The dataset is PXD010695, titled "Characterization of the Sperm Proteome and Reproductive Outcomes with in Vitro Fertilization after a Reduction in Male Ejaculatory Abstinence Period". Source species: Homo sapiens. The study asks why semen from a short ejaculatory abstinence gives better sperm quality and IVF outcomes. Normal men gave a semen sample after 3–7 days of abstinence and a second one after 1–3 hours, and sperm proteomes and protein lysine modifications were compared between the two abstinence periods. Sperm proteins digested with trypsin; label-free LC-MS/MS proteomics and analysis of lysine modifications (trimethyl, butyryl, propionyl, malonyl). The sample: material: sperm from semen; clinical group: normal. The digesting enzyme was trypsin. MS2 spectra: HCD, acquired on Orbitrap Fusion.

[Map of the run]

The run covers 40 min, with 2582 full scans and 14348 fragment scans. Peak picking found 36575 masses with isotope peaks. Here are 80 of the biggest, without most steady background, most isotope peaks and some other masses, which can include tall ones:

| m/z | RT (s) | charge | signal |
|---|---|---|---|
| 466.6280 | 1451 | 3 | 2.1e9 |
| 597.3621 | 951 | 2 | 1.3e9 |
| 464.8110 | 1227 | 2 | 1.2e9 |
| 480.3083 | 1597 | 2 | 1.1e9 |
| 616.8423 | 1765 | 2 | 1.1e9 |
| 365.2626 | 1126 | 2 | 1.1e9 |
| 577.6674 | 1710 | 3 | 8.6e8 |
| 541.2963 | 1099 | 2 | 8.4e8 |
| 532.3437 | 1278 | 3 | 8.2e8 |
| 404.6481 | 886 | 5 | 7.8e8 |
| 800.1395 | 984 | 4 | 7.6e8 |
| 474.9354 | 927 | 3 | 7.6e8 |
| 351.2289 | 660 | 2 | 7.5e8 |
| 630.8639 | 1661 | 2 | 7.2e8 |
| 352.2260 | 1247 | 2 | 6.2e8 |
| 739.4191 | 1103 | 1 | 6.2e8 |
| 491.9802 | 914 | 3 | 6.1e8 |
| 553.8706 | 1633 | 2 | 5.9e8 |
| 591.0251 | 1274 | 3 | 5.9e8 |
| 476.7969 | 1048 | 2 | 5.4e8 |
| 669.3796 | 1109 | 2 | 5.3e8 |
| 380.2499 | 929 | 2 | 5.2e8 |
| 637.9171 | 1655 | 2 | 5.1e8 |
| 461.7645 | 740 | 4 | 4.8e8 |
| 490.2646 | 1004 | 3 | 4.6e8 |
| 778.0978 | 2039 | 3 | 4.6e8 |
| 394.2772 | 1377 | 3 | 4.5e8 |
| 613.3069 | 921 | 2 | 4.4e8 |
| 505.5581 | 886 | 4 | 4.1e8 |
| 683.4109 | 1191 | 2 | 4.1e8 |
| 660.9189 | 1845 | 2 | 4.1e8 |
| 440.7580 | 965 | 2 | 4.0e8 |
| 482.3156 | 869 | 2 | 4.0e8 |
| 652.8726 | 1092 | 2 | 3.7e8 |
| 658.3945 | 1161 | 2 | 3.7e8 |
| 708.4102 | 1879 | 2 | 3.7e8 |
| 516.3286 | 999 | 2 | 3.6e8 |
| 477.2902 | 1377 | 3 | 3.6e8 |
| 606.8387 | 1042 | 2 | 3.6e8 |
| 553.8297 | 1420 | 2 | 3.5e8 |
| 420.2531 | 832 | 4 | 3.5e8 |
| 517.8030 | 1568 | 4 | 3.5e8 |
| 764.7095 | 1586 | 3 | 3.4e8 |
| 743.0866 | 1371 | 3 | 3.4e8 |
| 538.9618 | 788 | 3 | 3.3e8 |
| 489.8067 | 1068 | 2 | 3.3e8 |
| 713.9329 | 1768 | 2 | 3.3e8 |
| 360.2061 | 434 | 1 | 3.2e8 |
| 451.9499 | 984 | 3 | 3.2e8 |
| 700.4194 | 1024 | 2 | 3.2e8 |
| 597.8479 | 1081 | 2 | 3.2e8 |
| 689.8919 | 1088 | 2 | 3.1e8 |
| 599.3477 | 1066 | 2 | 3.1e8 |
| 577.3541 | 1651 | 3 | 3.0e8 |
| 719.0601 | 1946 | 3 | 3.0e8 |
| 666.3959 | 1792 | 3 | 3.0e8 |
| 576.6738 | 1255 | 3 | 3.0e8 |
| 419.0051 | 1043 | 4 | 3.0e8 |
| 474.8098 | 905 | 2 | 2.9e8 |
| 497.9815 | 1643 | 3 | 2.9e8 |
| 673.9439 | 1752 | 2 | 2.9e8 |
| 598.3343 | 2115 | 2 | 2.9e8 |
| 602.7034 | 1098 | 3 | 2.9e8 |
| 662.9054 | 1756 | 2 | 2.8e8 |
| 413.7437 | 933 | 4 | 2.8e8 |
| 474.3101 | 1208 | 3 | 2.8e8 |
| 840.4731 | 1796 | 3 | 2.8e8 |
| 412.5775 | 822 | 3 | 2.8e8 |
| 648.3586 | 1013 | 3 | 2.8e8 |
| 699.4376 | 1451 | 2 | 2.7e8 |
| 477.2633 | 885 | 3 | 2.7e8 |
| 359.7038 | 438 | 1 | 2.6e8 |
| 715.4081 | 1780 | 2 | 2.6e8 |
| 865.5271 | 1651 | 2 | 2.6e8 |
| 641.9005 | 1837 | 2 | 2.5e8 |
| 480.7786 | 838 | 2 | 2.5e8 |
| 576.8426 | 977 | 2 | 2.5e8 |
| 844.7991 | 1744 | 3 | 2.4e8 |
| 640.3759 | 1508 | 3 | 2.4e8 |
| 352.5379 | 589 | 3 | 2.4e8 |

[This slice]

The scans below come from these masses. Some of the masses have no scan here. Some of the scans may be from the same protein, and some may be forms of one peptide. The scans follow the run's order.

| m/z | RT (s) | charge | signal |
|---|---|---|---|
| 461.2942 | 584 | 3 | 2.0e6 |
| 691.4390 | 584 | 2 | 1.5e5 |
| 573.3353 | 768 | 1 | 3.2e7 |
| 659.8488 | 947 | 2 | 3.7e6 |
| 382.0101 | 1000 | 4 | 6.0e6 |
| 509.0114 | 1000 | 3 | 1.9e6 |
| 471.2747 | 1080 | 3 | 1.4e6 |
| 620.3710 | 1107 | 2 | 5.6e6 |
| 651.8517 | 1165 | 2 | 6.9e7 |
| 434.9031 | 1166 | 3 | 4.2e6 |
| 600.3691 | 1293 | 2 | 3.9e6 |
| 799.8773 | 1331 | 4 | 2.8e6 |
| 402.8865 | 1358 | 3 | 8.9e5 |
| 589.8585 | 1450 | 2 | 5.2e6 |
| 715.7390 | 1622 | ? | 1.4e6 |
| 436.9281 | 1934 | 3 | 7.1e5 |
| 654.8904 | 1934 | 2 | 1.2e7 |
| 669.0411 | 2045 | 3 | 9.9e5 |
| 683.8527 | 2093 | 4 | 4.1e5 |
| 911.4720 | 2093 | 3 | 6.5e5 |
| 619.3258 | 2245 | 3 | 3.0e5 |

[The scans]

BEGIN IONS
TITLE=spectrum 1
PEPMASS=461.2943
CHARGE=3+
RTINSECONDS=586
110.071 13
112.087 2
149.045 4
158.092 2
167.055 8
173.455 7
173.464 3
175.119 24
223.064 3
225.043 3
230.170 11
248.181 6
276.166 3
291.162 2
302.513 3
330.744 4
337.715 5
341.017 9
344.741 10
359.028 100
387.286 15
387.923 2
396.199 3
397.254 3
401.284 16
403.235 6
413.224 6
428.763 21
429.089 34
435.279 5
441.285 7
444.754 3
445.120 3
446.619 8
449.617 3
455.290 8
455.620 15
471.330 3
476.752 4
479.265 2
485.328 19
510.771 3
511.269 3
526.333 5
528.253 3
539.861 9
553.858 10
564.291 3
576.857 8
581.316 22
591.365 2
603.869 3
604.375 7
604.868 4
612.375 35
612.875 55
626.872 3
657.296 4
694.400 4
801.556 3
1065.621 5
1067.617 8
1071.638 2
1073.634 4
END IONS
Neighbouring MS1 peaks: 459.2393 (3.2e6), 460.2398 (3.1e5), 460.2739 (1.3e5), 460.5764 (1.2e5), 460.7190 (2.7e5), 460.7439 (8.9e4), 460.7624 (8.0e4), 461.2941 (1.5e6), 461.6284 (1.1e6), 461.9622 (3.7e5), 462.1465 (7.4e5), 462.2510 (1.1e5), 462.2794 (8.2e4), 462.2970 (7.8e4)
Top candidate: (+229.16)-TK(+229.16)IPAHTR (99%)
Source protein: Target of rapamycin complex subunit LST8 (MLST8, Q9BVC4)
Peak identities:
- 175.119: y1
- 276.166: y2
- 413.224: y3
- 581.316: y5
- 291.162: y5++
- 694.400: y6
- 526.333: y7++
- 344.741: b2++
- 801.556: b3
- 401.284: b3++
- 485.328: b5++
- 553.858: b6++
- 604.375: b7++
- 158.092: y1-NH3
- 396.199: y3-NH3
- 564.291: y5-NH3
- 455.290: p-H2O+++
- 455.620: p-NH3+++
- 110.071: immonium H
- 112.087: immonium R-NH3
- 230.170: tag ion

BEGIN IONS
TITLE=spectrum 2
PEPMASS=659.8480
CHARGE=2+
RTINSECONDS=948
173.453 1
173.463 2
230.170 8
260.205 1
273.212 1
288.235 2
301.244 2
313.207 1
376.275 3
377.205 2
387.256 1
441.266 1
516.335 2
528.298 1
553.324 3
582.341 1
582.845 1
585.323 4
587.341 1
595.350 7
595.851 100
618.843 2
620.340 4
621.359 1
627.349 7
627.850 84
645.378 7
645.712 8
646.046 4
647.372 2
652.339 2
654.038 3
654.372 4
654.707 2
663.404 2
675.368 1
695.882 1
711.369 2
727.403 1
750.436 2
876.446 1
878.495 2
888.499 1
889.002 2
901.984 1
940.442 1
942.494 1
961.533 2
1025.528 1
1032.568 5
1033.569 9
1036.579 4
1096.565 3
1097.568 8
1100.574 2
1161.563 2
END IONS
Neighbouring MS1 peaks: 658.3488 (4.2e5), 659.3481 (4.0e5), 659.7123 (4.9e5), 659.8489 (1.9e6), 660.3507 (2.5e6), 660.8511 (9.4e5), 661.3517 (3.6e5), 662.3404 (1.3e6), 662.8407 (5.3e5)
Top candidate: (+229.16)-M(+15.99)QSFGM(+15.99)K(+229.16) (90%)
Source protein: D-3-phosphoglycerate dehydrogenase (PHGDH, O43175)
Peak identities:
- 376.275: y1
- 727.403: y4
- 942.494: y6
- 377.205: b1
- 516.335: y3-CH4SO
- 663.404: y4-CH4SO
- 750.436: y5-CH4SO
- 878.495: y6-CH4SO
- 441.266: b2-CH4SO
- 528.298: b3-CH4SO
- 675.368: b4-CH4SO
- 627.850: p-CH4SO++
- 230.170: tag ion

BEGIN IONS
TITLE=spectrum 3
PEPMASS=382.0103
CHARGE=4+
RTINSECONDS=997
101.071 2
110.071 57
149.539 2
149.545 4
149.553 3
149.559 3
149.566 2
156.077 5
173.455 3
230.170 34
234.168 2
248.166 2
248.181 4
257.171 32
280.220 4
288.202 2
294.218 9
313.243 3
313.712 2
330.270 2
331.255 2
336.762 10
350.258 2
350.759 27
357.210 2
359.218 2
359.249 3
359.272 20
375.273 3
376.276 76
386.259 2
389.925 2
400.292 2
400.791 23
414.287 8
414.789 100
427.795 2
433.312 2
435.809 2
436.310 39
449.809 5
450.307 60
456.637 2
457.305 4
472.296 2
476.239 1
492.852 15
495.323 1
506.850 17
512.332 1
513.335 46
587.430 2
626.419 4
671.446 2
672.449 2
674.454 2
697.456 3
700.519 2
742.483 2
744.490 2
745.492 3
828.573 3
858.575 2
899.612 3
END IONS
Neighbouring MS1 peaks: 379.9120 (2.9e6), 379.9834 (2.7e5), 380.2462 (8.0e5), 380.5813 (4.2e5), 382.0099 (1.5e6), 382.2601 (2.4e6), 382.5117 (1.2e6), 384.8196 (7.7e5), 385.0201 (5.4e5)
Top candidate: (+229.16)-K(+229.16)LQALHK(+229.16) (99%)
Source protein: Regulator of G-protein signaling 22 (RGS22, Q8NE09)
Peak identities:
- 376.276: y1
- 513.335: y2
- 257.171: y2++
- 626.419: y3
- 313.712: y3++
- 697.456: y4
- 587.430: b1
- 294.218: b1++
- 700.519: b2
- 350.759: b2++
- 828.573: b3
- 414.789: b3++
- 899.612: b4
- 450.307: b4++
- 506.850: b5++
- 359.249: y1-NH3
- 495.323: y2-H2O
- 101.071: immonium Q
- 110.071: immonium H
- 230.170: tag ion

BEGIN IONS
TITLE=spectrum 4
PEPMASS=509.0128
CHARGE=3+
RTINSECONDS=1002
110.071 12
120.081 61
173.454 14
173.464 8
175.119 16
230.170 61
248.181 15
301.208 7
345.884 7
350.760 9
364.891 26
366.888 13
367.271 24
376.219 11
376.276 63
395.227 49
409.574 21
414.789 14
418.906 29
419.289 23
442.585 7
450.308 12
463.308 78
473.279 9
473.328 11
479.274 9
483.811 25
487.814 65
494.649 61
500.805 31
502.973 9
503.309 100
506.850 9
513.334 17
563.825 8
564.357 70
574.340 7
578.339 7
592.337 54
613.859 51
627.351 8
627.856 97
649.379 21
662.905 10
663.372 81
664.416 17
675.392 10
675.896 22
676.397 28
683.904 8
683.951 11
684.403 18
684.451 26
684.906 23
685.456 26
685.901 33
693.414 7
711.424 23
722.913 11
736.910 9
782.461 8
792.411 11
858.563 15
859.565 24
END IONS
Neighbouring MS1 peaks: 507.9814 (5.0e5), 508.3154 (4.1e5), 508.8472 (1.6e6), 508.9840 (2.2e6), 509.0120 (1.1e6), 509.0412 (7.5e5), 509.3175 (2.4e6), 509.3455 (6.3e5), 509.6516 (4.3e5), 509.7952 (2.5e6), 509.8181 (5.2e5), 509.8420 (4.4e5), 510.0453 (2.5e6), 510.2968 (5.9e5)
The same neutral mass as scan 3, at another charge and at about the same time. Recurring here: scan 3's b2++, b3++, b4++, b5++, y1 and y2.
Top candidate: (+229.16)-K(+229.16)LQALHK(+229.16) (90%)
Source protein: Regulator of G-protein signaling 22 (RGS22, Q8NE09)
Peak identities:
- 376.276: y1
- 513.334: y2
- 350.760: b2++
- 414.789: b3++
- 450.308: b4++
- 506.850: b5++
- 110.071: immonium H
- 230.170: tag ion

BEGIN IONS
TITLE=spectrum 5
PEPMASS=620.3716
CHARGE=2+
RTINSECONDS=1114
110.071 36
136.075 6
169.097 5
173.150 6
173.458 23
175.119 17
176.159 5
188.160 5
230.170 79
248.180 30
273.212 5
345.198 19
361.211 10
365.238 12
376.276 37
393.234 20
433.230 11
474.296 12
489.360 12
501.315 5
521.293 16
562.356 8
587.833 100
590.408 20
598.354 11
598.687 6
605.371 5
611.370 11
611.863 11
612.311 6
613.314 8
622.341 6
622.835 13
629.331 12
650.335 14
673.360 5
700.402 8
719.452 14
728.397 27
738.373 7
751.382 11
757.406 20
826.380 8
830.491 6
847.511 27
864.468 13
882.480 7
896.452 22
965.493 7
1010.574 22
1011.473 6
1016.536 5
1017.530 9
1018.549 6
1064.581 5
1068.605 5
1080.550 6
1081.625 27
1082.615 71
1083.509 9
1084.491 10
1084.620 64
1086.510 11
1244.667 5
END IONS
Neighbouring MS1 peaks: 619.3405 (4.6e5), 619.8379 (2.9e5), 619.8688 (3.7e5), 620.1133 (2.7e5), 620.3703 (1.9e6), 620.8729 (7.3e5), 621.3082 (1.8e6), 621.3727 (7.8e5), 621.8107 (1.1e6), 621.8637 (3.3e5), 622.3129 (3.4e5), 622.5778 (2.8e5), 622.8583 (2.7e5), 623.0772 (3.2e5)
Top candidate: unidentified

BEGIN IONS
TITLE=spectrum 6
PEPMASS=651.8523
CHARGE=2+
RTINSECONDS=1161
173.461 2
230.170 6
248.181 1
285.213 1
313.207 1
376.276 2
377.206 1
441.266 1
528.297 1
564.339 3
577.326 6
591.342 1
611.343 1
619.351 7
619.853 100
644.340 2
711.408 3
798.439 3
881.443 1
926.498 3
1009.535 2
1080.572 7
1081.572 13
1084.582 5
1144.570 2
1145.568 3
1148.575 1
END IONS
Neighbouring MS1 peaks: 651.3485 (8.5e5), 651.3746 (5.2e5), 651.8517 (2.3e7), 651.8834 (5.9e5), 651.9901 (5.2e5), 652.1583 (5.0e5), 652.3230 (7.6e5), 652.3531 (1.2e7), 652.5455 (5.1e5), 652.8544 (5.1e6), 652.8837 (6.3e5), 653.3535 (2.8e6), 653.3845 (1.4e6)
Compared with scan 2, the neutral mass is about 15.99 Da lighter. Shared peaks include that scan's b1 and y1. Moved by the same mass: scan 2's y4 to 711.408, y6 to 926.498.
Top candidate: (+229.16)-M(+15.99)QSFGMK(+229.16) (90%)
Source protein: D-3-phosphoglycerate dehydrogenase (PHGDH, O43175)
Peak identities:
- 376.276: y1
- 564.339: y3
- 711.408: y4
- 798.439: y5
- 926.498: y6
- 377.206: b1
- 441.266: b2-CH4SO
- 528.297: b3-CH4SO
- 619.853: p-CH4SO++
- 230.170: tag ion

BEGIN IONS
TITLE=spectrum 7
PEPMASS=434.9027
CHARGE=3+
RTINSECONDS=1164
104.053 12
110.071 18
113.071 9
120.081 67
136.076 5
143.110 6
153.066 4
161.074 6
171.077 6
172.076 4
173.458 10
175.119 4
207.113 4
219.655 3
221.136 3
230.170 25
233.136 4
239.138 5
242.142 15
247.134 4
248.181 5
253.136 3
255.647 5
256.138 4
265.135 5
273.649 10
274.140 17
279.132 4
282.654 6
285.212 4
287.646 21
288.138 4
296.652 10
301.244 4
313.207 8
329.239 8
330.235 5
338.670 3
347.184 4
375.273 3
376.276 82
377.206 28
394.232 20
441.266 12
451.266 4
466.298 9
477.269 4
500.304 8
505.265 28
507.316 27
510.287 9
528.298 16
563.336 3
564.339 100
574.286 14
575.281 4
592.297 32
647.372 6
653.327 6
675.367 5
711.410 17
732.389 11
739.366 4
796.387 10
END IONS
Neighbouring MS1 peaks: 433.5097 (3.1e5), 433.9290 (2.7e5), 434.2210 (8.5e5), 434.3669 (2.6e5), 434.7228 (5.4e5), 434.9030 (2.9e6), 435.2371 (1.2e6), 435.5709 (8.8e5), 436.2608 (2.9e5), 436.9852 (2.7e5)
Same neutral mass as scan 6, in a different charge state and at about the same time. The peaks in common include scan 6's b1, y1, y3 and y4.
Top candidate: (+229.16)-M(+15.99)QSFGMK(+229.16) (99%)
Source protein: D-3-phosphoglycerate dehydrogenase (PHGDH, O43175)
Peak identities:
- 376.276: y1
- 507.316: y2
- 564.339: y3
- 711.410: y4
- 377.206: b1
- 505.265: b2
- 592.297: b3
- 739.366: b4
- 796.387: b5
- 441.266: b2-CH4SO
- 528.298: b3-CH4SO
- 574.286: b3-H2O
- 675.367: b4-CH4SO
- 732.389: b5-CH4SO
- 477.269: a2
- 104.053: immonium M
- 120.081: immonium F
- 230.170: tag ion

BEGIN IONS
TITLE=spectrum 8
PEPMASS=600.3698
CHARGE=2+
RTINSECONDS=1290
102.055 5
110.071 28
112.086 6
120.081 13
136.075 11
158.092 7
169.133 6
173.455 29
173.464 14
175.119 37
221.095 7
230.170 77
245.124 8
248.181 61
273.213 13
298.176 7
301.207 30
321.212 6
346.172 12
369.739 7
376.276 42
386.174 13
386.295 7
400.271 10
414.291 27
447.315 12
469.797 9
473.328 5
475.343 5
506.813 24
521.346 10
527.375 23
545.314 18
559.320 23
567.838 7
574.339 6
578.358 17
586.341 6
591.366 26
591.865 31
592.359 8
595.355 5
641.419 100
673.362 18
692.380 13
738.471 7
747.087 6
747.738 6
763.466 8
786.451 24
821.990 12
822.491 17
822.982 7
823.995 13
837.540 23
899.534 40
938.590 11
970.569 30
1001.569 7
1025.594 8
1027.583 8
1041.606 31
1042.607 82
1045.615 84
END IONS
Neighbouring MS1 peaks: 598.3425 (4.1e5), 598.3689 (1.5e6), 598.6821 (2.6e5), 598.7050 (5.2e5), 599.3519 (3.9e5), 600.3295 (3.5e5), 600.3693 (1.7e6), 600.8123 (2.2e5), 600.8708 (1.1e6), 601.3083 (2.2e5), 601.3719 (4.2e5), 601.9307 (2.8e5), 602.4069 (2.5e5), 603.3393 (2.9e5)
Top candidate: (+229.16)-ALLNPVTSR (99%)
Source protein: Regulator of G-protein signaling 22 (RGS22, Q8NE09)
Peak identities:
- 175.119: y1
- 559.320: y5
- 673.362: y6
- 786.451: y7
- 899.534: y8
- 301.207: b1
- 414.291: b2
- 527.375: b3
- 641.419: b4
- 738.471: b5
- 837.540: b6
- 938.590: b7
- 158.092: y1-NH3
- 245.124: y2-NH3
- 346.172: y3-NH3
- 273.213: a1
- 386.295: a2
- 591.366: p-H2O++
- 298.176: PVT internal
- 112.086: immonium R-NH3
- 230.170: tag ion
- 591.865: p-H2O++ isotope

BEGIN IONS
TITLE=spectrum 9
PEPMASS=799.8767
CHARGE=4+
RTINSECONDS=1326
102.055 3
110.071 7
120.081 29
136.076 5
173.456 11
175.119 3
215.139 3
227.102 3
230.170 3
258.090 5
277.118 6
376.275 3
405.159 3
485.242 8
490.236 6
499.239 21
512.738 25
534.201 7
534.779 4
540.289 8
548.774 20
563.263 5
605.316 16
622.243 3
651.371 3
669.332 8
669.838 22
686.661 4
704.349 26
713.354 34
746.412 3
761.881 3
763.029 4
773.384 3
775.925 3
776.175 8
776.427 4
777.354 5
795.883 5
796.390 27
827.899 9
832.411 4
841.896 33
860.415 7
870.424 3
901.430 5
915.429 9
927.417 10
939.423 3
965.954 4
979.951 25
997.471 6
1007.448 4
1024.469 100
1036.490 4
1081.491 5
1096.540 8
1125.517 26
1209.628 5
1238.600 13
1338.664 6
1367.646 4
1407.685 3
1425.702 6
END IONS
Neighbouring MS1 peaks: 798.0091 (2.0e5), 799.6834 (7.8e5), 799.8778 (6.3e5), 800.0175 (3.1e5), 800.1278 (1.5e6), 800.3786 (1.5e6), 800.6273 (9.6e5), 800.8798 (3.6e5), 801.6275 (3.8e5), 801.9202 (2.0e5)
Top candidate: (+229.16)-GAGPTC(+57.02)SHVIESPC(+57.02)FELTPEEEHVER (99%)
Source protein: Protein PROCA1 (PROCA1, Q8NCQ7)
Peak identities:
- 175.119: y1
- 540.289: y4
- 669.332: y5
- 927.417: y7
- 1024.469: y8
- 512.738: y8++
- 1125.517: y9
- 563.263: y9++
- 1238.600: y10
- 1367.646: y11
- 773.384: b6
- 860.415: b7
- 997.471: b8
- 499.239: b8++
- 1096.540: b9
- 548.774: b9++
- 1209.628: b10
- 605.316: b10++
- 1338.664: b11
- 669.838: b11++
- 1425.702: b12
- 713.354: b12++
- 761.881: b13++
- 841.896: b14++
- 915.429: b15++
- 979.951: b16++
- 1036.490: b17++
- 1007.448: y8-NH3
- 490.236: b8-H2O++
- 1407.685: b12-H2O
- 704.349: b12-H2O++
- 215.139: LT internal
- 227.102: PE internal
- 258.090: PC(+57.02) internal
- 277.118: FE internal
- 405.159: PC(+57.02)F internal
- 534.201: PC(+57.02)FE internal
- 622.243: PEEEH internal
- 102.055: immonium E
- 110.071: immonium H
- 120.081: immonium F
- 230.170: tag ion

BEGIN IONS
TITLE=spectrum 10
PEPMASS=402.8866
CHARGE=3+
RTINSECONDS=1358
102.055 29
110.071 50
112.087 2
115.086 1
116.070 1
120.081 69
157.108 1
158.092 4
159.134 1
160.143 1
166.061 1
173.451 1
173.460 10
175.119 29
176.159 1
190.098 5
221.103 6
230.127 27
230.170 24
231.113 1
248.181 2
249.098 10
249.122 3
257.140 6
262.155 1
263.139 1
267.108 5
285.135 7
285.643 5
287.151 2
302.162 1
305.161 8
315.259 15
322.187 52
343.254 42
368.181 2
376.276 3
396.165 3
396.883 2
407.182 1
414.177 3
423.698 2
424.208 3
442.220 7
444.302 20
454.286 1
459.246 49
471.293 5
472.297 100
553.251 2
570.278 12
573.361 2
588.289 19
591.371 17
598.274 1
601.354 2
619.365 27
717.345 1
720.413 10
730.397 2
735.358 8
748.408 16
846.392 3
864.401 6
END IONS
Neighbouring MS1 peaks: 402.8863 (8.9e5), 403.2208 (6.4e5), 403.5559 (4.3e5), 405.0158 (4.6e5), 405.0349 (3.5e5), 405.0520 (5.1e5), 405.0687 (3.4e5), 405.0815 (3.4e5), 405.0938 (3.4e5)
Top candidate: (+229.16)-LEFEHFR (99%)
Source protein: Regulator of G-protein signaling 22 (RGS22, Q8NE09)
Peak identities:
- 175.119: y1
- 322.187: y2
- 459.246: y3
- 230.127: y3++
- 588.289: y4
- 735.358: y5
- 368.181: y5++
- 864.401: y6
- 343.254: b1
- 472.297: b2
- 619.365: b3
- 748.408: b4
- 157.108: y1-H2O
- 158.092: y1-NH3
- 305.161: y2-NH3
- 442.220: y3-NH3
- 570.278: y4-H2O
- 285.643: y4-H2O++
- 717.345: y5-H2O
- 846.392: y6-H2O
- 423.698: y6-H2O++
- 454.286: b2-H2O
- 601.354: b3-H2O
- 730.397: b4-H2O
- 315.259: a1
- 444.302: a2
- 591.371: a3
- 720.413: a4
- 396.883: p-H2O+++
- 249.098: EH-H2O internal
- 257.140: HF-CO internal
- 267.108: EH internal
- 285.135: HF internal
- 396.165: FEH-H2O internal
- 414.177: FEH internal
- 102.055: immonium E
- 110.071: immonium H
- 112.087: immonium R-NH3
- 120.081: immonium F
- 230.170: tag ion

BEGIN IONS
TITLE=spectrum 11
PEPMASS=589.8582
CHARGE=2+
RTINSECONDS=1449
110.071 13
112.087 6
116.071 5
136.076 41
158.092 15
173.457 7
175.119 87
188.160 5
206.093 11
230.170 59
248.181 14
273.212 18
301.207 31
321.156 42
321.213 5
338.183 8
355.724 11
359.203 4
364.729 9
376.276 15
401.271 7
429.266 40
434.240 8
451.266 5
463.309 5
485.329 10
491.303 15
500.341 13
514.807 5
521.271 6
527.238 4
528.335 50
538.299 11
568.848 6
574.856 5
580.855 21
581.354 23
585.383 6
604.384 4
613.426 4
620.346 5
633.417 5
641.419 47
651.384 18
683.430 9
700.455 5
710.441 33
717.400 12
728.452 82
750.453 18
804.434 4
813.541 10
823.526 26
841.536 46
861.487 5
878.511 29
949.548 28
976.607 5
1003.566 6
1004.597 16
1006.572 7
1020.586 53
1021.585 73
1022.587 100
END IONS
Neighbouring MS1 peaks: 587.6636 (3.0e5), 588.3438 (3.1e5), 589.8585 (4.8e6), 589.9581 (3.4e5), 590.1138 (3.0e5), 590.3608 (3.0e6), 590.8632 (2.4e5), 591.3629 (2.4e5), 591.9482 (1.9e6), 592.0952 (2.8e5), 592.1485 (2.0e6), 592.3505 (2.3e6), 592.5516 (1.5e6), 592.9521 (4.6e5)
Top candidate: (+229.16)-AQVLSLYR (99%)
Source protein: LYR motif-containing protein 4 (LYRM4, Q9HD34)
Peak identities:
- 175.119: y1
- 338.183: y2
- 451.266: y3
- 538.299: y4
- 651.384: y5
- 750.453: y6
- 878.511: y7
- 301.207: b1
- 429.266: b2
- 528.335: b3
- 641.419: b4
- 728.452: b5
- 841.536: b6
- 1004.597: b7
- 158.092: y1-NH3
- 321.156: y2-NH3
- 434.240: y3-NH3
- 521.271: y4-NH3
- 861.487: y7-NH3
- 710.441: b5-H2O
- 823.526: b6-H2O
- 273.212: a1
- 401.271: a2
- 500.341: a3
- 613.426: a4
- 700.455: a5
- 813.541: a6
- 976.607: a7
- 580.855: p-H2O++
- 112.087: immonium R-NH3
- 136.076: immonium Y
- 230.170: tag ion
- 581.354: p-H2O++ isotope

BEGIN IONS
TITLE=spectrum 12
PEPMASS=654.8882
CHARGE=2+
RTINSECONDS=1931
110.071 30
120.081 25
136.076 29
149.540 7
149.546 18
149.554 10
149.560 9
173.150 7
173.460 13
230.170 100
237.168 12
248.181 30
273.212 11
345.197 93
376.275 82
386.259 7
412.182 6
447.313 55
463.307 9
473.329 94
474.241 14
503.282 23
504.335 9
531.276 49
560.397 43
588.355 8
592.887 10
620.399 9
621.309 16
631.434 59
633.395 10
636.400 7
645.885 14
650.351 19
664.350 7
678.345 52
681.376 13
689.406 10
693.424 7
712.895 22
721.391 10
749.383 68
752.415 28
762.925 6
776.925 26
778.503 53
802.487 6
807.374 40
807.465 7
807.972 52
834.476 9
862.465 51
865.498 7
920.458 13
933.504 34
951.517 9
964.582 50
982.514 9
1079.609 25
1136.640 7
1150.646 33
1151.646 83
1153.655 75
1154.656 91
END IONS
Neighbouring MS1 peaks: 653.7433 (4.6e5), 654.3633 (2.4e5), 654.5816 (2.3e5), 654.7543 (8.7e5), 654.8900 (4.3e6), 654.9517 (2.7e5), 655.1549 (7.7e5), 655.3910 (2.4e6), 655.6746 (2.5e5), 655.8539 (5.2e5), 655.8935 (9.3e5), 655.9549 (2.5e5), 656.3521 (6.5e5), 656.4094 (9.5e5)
Top candidate: (+229.16)-DWFALAK(+229.16) (99%)
Source protein: Regulator of G-protein signaling 22 (RGS22, Q8NE09)
Peak identities:
- 376.275: y1
- 447.313: y2
- 560.397: y3
- 631.434: y4
- 778.503: y5
- 964.582: y6
- 345.197: b1
- 531.276: b2
- 678.345: b3
- 749.383: b4
- 862.465: b5
- 933.504: b6
- 503.282: a2
- 650.351: a3
- 721.391: a4
- 834.476: a5
- 645.885: p-H2O++
- 120.081: immonium F
- 230.170: tag ion

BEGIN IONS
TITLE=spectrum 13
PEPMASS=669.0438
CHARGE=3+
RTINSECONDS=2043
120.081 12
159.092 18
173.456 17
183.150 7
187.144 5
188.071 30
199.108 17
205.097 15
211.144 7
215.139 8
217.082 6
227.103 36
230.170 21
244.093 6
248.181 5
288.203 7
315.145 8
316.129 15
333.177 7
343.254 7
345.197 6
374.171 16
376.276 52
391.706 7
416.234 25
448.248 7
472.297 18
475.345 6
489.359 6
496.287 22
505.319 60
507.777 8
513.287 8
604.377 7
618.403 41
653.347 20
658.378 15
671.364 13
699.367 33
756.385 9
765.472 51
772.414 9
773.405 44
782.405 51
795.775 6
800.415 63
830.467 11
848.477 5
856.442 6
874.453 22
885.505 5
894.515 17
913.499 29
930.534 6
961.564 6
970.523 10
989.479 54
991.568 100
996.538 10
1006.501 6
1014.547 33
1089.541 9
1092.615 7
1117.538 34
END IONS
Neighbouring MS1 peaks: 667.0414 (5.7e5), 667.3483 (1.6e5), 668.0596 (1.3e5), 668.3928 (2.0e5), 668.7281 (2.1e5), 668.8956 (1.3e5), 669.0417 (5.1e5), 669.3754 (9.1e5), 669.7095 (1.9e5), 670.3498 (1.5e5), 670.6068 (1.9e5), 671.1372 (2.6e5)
Top candidate: (+229.16)-DAPWTLTPEFLEK(+229.16) (90%)
Source protein: Choline-phosphate cytidylyltransferase B (PCYT1B, Q9Y5K3)
Peak identities:
- 376.276: y1
- 505.319: y2
- 618.403: y3
- 765.472: y4
- 894.515: y5
- 991.568: y6
- 496.287: y6++
- 1092.615: y7
- 345.197: b1
- 416.234: b2
- 513.287: b3
- 699.367: b4
- 800.415: b5
- 913.499: b6
- 1014.547: b7
- 782.405: b5-H2O
- 996.538: b7-H2O
- 885.505: a6
- 187.144: TL-CO internal
- 199.108: TP internal
- 215.139: TL internal
- 227.103: PE internal
- 374.171: PEF internal
- 120.081: immonium F
- 159.092: immonium W
- 230.170: tag ion

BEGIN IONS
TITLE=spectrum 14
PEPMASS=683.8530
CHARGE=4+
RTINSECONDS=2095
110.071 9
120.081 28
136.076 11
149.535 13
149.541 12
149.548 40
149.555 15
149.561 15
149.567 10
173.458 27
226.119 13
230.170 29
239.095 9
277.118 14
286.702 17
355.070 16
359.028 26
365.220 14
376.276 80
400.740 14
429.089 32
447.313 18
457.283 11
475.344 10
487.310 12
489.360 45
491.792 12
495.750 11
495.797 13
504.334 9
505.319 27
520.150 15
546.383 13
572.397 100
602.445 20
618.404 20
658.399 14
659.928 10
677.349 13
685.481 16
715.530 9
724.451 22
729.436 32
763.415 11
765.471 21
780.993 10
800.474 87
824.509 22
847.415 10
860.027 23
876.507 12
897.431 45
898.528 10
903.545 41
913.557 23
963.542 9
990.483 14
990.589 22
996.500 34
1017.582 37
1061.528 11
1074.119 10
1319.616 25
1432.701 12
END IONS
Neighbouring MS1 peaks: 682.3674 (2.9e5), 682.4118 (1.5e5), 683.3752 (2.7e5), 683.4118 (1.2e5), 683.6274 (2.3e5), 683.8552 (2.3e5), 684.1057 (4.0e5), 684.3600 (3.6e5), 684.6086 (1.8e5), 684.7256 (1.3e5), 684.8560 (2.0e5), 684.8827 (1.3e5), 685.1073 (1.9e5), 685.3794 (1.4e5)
Top candidate: (+229.16)-FNADYGVFEVANDAPQFLEK(+229.16) (90%)
Source protein: Regulator of G-protein signaling 22 (RGS22, Q8NE09)
Peak identities:
- 376.276: y1
- 505.319: y2
- 618.404: y3
- 765.471: y4
- 990.589: y6
- 495.797: y6++
- 677.349: b4
- 897.431: b6
- 996.500: b7
- 487.310: y2-H2O
- 876.507: y5-NH3
- 120.081: immonium F
- 136.076: immonium Y
- 230.170: tag ion

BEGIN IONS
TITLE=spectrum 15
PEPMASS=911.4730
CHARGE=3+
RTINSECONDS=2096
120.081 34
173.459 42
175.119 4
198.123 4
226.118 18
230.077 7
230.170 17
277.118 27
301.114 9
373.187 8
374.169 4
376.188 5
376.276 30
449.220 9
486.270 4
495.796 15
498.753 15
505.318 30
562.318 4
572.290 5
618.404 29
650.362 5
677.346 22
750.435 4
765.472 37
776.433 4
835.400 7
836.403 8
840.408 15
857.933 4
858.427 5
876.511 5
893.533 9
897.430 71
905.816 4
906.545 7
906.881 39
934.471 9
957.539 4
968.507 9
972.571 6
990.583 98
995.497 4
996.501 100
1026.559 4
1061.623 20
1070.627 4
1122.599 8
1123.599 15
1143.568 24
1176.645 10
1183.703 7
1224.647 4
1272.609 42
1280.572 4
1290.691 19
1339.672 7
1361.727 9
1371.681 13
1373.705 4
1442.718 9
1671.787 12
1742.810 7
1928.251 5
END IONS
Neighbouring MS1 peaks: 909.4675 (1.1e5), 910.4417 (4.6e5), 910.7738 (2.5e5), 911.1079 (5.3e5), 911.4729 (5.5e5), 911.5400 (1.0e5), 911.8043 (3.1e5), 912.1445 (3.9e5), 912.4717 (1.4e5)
The same neutral mass as scan 14, at another charge and at about the same time. Shared peaks include that scan's b6, b7, y1, y2, y3, y4, y6 and y6++.
Top candidate: (+229.16)-FNADYGVFEVANDAPQFLEK(+229.16) (99%)
Source protein: Regulator of G-protein signaling 22 (RGS22, Q8NE09)
Peak identities:
- 376.276: y1
- 505.318: y2
- 618.404: y3
- 765.472: y4
- 893.533: y5
- 990.583: y6
- 495.796: y6++
- 1061.623: y7
- 1176.645: y8
- 1290.691: y9
- 1361.727: y10
- 562.318: b3
- 677.346: b4
- 840.408: b5
- 897.430: b6
- 996.501: b7
- 1143.568: b8
- 1272.609: b9
- 1371.681: b10
- 1442.718: b11
- 1671.787: b13
- 1742.810: b14
- 876.511: y5-NH3
- 972.571: y6-H2O
- 968.507: a7
- 198.123: PQ-CO internal
- 226.118: PQ internal
- 230.077: ND internal
- 277.118: FE internal
- 301.114: NAD internal
- 373.187: PQF internal
- 376.188: VFE internal
- 486.270: PQFL internal
- 120.081: immonium F
- 230.170: tag ion

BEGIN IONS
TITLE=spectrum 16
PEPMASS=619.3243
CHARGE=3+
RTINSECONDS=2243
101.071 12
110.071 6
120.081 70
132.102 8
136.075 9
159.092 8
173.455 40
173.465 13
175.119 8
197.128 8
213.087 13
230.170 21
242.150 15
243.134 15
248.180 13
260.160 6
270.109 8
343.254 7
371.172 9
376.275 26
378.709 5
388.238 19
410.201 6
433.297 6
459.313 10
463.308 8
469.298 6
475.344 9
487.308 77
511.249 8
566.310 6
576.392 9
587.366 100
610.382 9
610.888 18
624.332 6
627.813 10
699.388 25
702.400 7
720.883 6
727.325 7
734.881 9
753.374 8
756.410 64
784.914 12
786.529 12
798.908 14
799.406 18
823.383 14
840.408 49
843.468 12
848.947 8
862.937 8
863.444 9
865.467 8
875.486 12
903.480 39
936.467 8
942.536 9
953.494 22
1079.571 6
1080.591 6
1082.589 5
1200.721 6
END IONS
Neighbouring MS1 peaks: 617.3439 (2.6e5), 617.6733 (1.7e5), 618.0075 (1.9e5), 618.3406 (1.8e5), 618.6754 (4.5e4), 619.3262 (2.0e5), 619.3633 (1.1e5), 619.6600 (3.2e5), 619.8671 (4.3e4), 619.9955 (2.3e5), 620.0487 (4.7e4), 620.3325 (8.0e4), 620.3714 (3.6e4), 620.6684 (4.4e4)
Top candidate: unidentified

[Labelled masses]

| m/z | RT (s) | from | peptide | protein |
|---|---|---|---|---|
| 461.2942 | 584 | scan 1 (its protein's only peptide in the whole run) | (+229.16)-TK(+229.16)IPAHTR | MLST8 (rests on one peptide) |
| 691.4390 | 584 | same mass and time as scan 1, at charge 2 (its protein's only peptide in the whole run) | (+229.16)-TK(+229.16)IPAHTR | MLST8 (rests on one peptide) |
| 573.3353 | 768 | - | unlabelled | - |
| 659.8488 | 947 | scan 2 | (+229.16)-M(+15.99)QSFGM(+15.99)K(+229.16) | PHGDH |
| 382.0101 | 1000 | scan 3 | (+229.16)-K(+229.16)LQALHK(+229.16) | RGS22 |
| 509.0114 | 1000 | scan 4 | (+229.16)-K(+229.16)LQALHK(+229.16) | RGS22 |
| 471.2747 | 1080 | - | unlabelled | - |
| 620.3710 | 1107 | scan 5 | unlabelled | - |
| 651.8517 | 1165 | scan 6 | (+229.16)-M(+15.99)QSFGMK(+229.16) | PHGDH |
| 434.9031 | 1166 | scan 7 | (+229.16)-M(+15.99)QSFGMK(+229.16) | PHGDH |
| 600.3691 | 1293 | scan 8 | (+229.16)-ALLNPVTSR | RGS22 |
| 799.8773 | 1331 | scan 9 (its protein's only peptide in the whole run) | (+229.16)-GAGPTC(+57.02)SHVIESPC(+57.02)FELTPEEEHVER | PROCA1 (rests on one peptide) |
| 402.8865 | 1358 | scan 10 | (+229.16)-LEFEHFR | RGS22 |
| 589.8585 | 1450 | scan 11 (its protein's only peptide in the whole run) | (+229.16)-AQVLSLYR | LYRM4 (rests on one peptide) |
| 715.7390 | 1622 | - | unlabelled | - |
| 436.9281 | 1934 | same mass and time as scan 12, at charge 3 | (+229.16)-DWFALAK(+229.16) | RGS22 |
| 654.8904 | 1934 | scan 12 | (+229.16)-DWFALAK(+229.16) | RGS22 |
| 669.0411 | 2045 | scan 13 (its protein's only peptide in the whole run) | (+229.16)-DAPWTLTPEFLEK(+229.16) | PCYT1B (rests on one peptide) |
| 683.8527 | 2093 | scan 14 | (+229.16)-FNADYGVFEVANDAPQFLEK(+229.16) | RGS22 |
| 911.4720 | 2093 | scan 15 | (+229.16)-FNADYGVFEVANDAPQFLEK(+229.16) | RGS22 |
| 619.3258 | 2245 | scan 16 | unlabelled | - |

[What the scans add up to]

- Scans 3, 4, 8, 10, 12, 14 and 15: 5 peptides of Regulator of G-protein signaling 22 (RGS22, Q8NE09). These scans cover residues 47-66, 206-212, 804-810, 861-867 and 1025-1033 of its 1264 residues.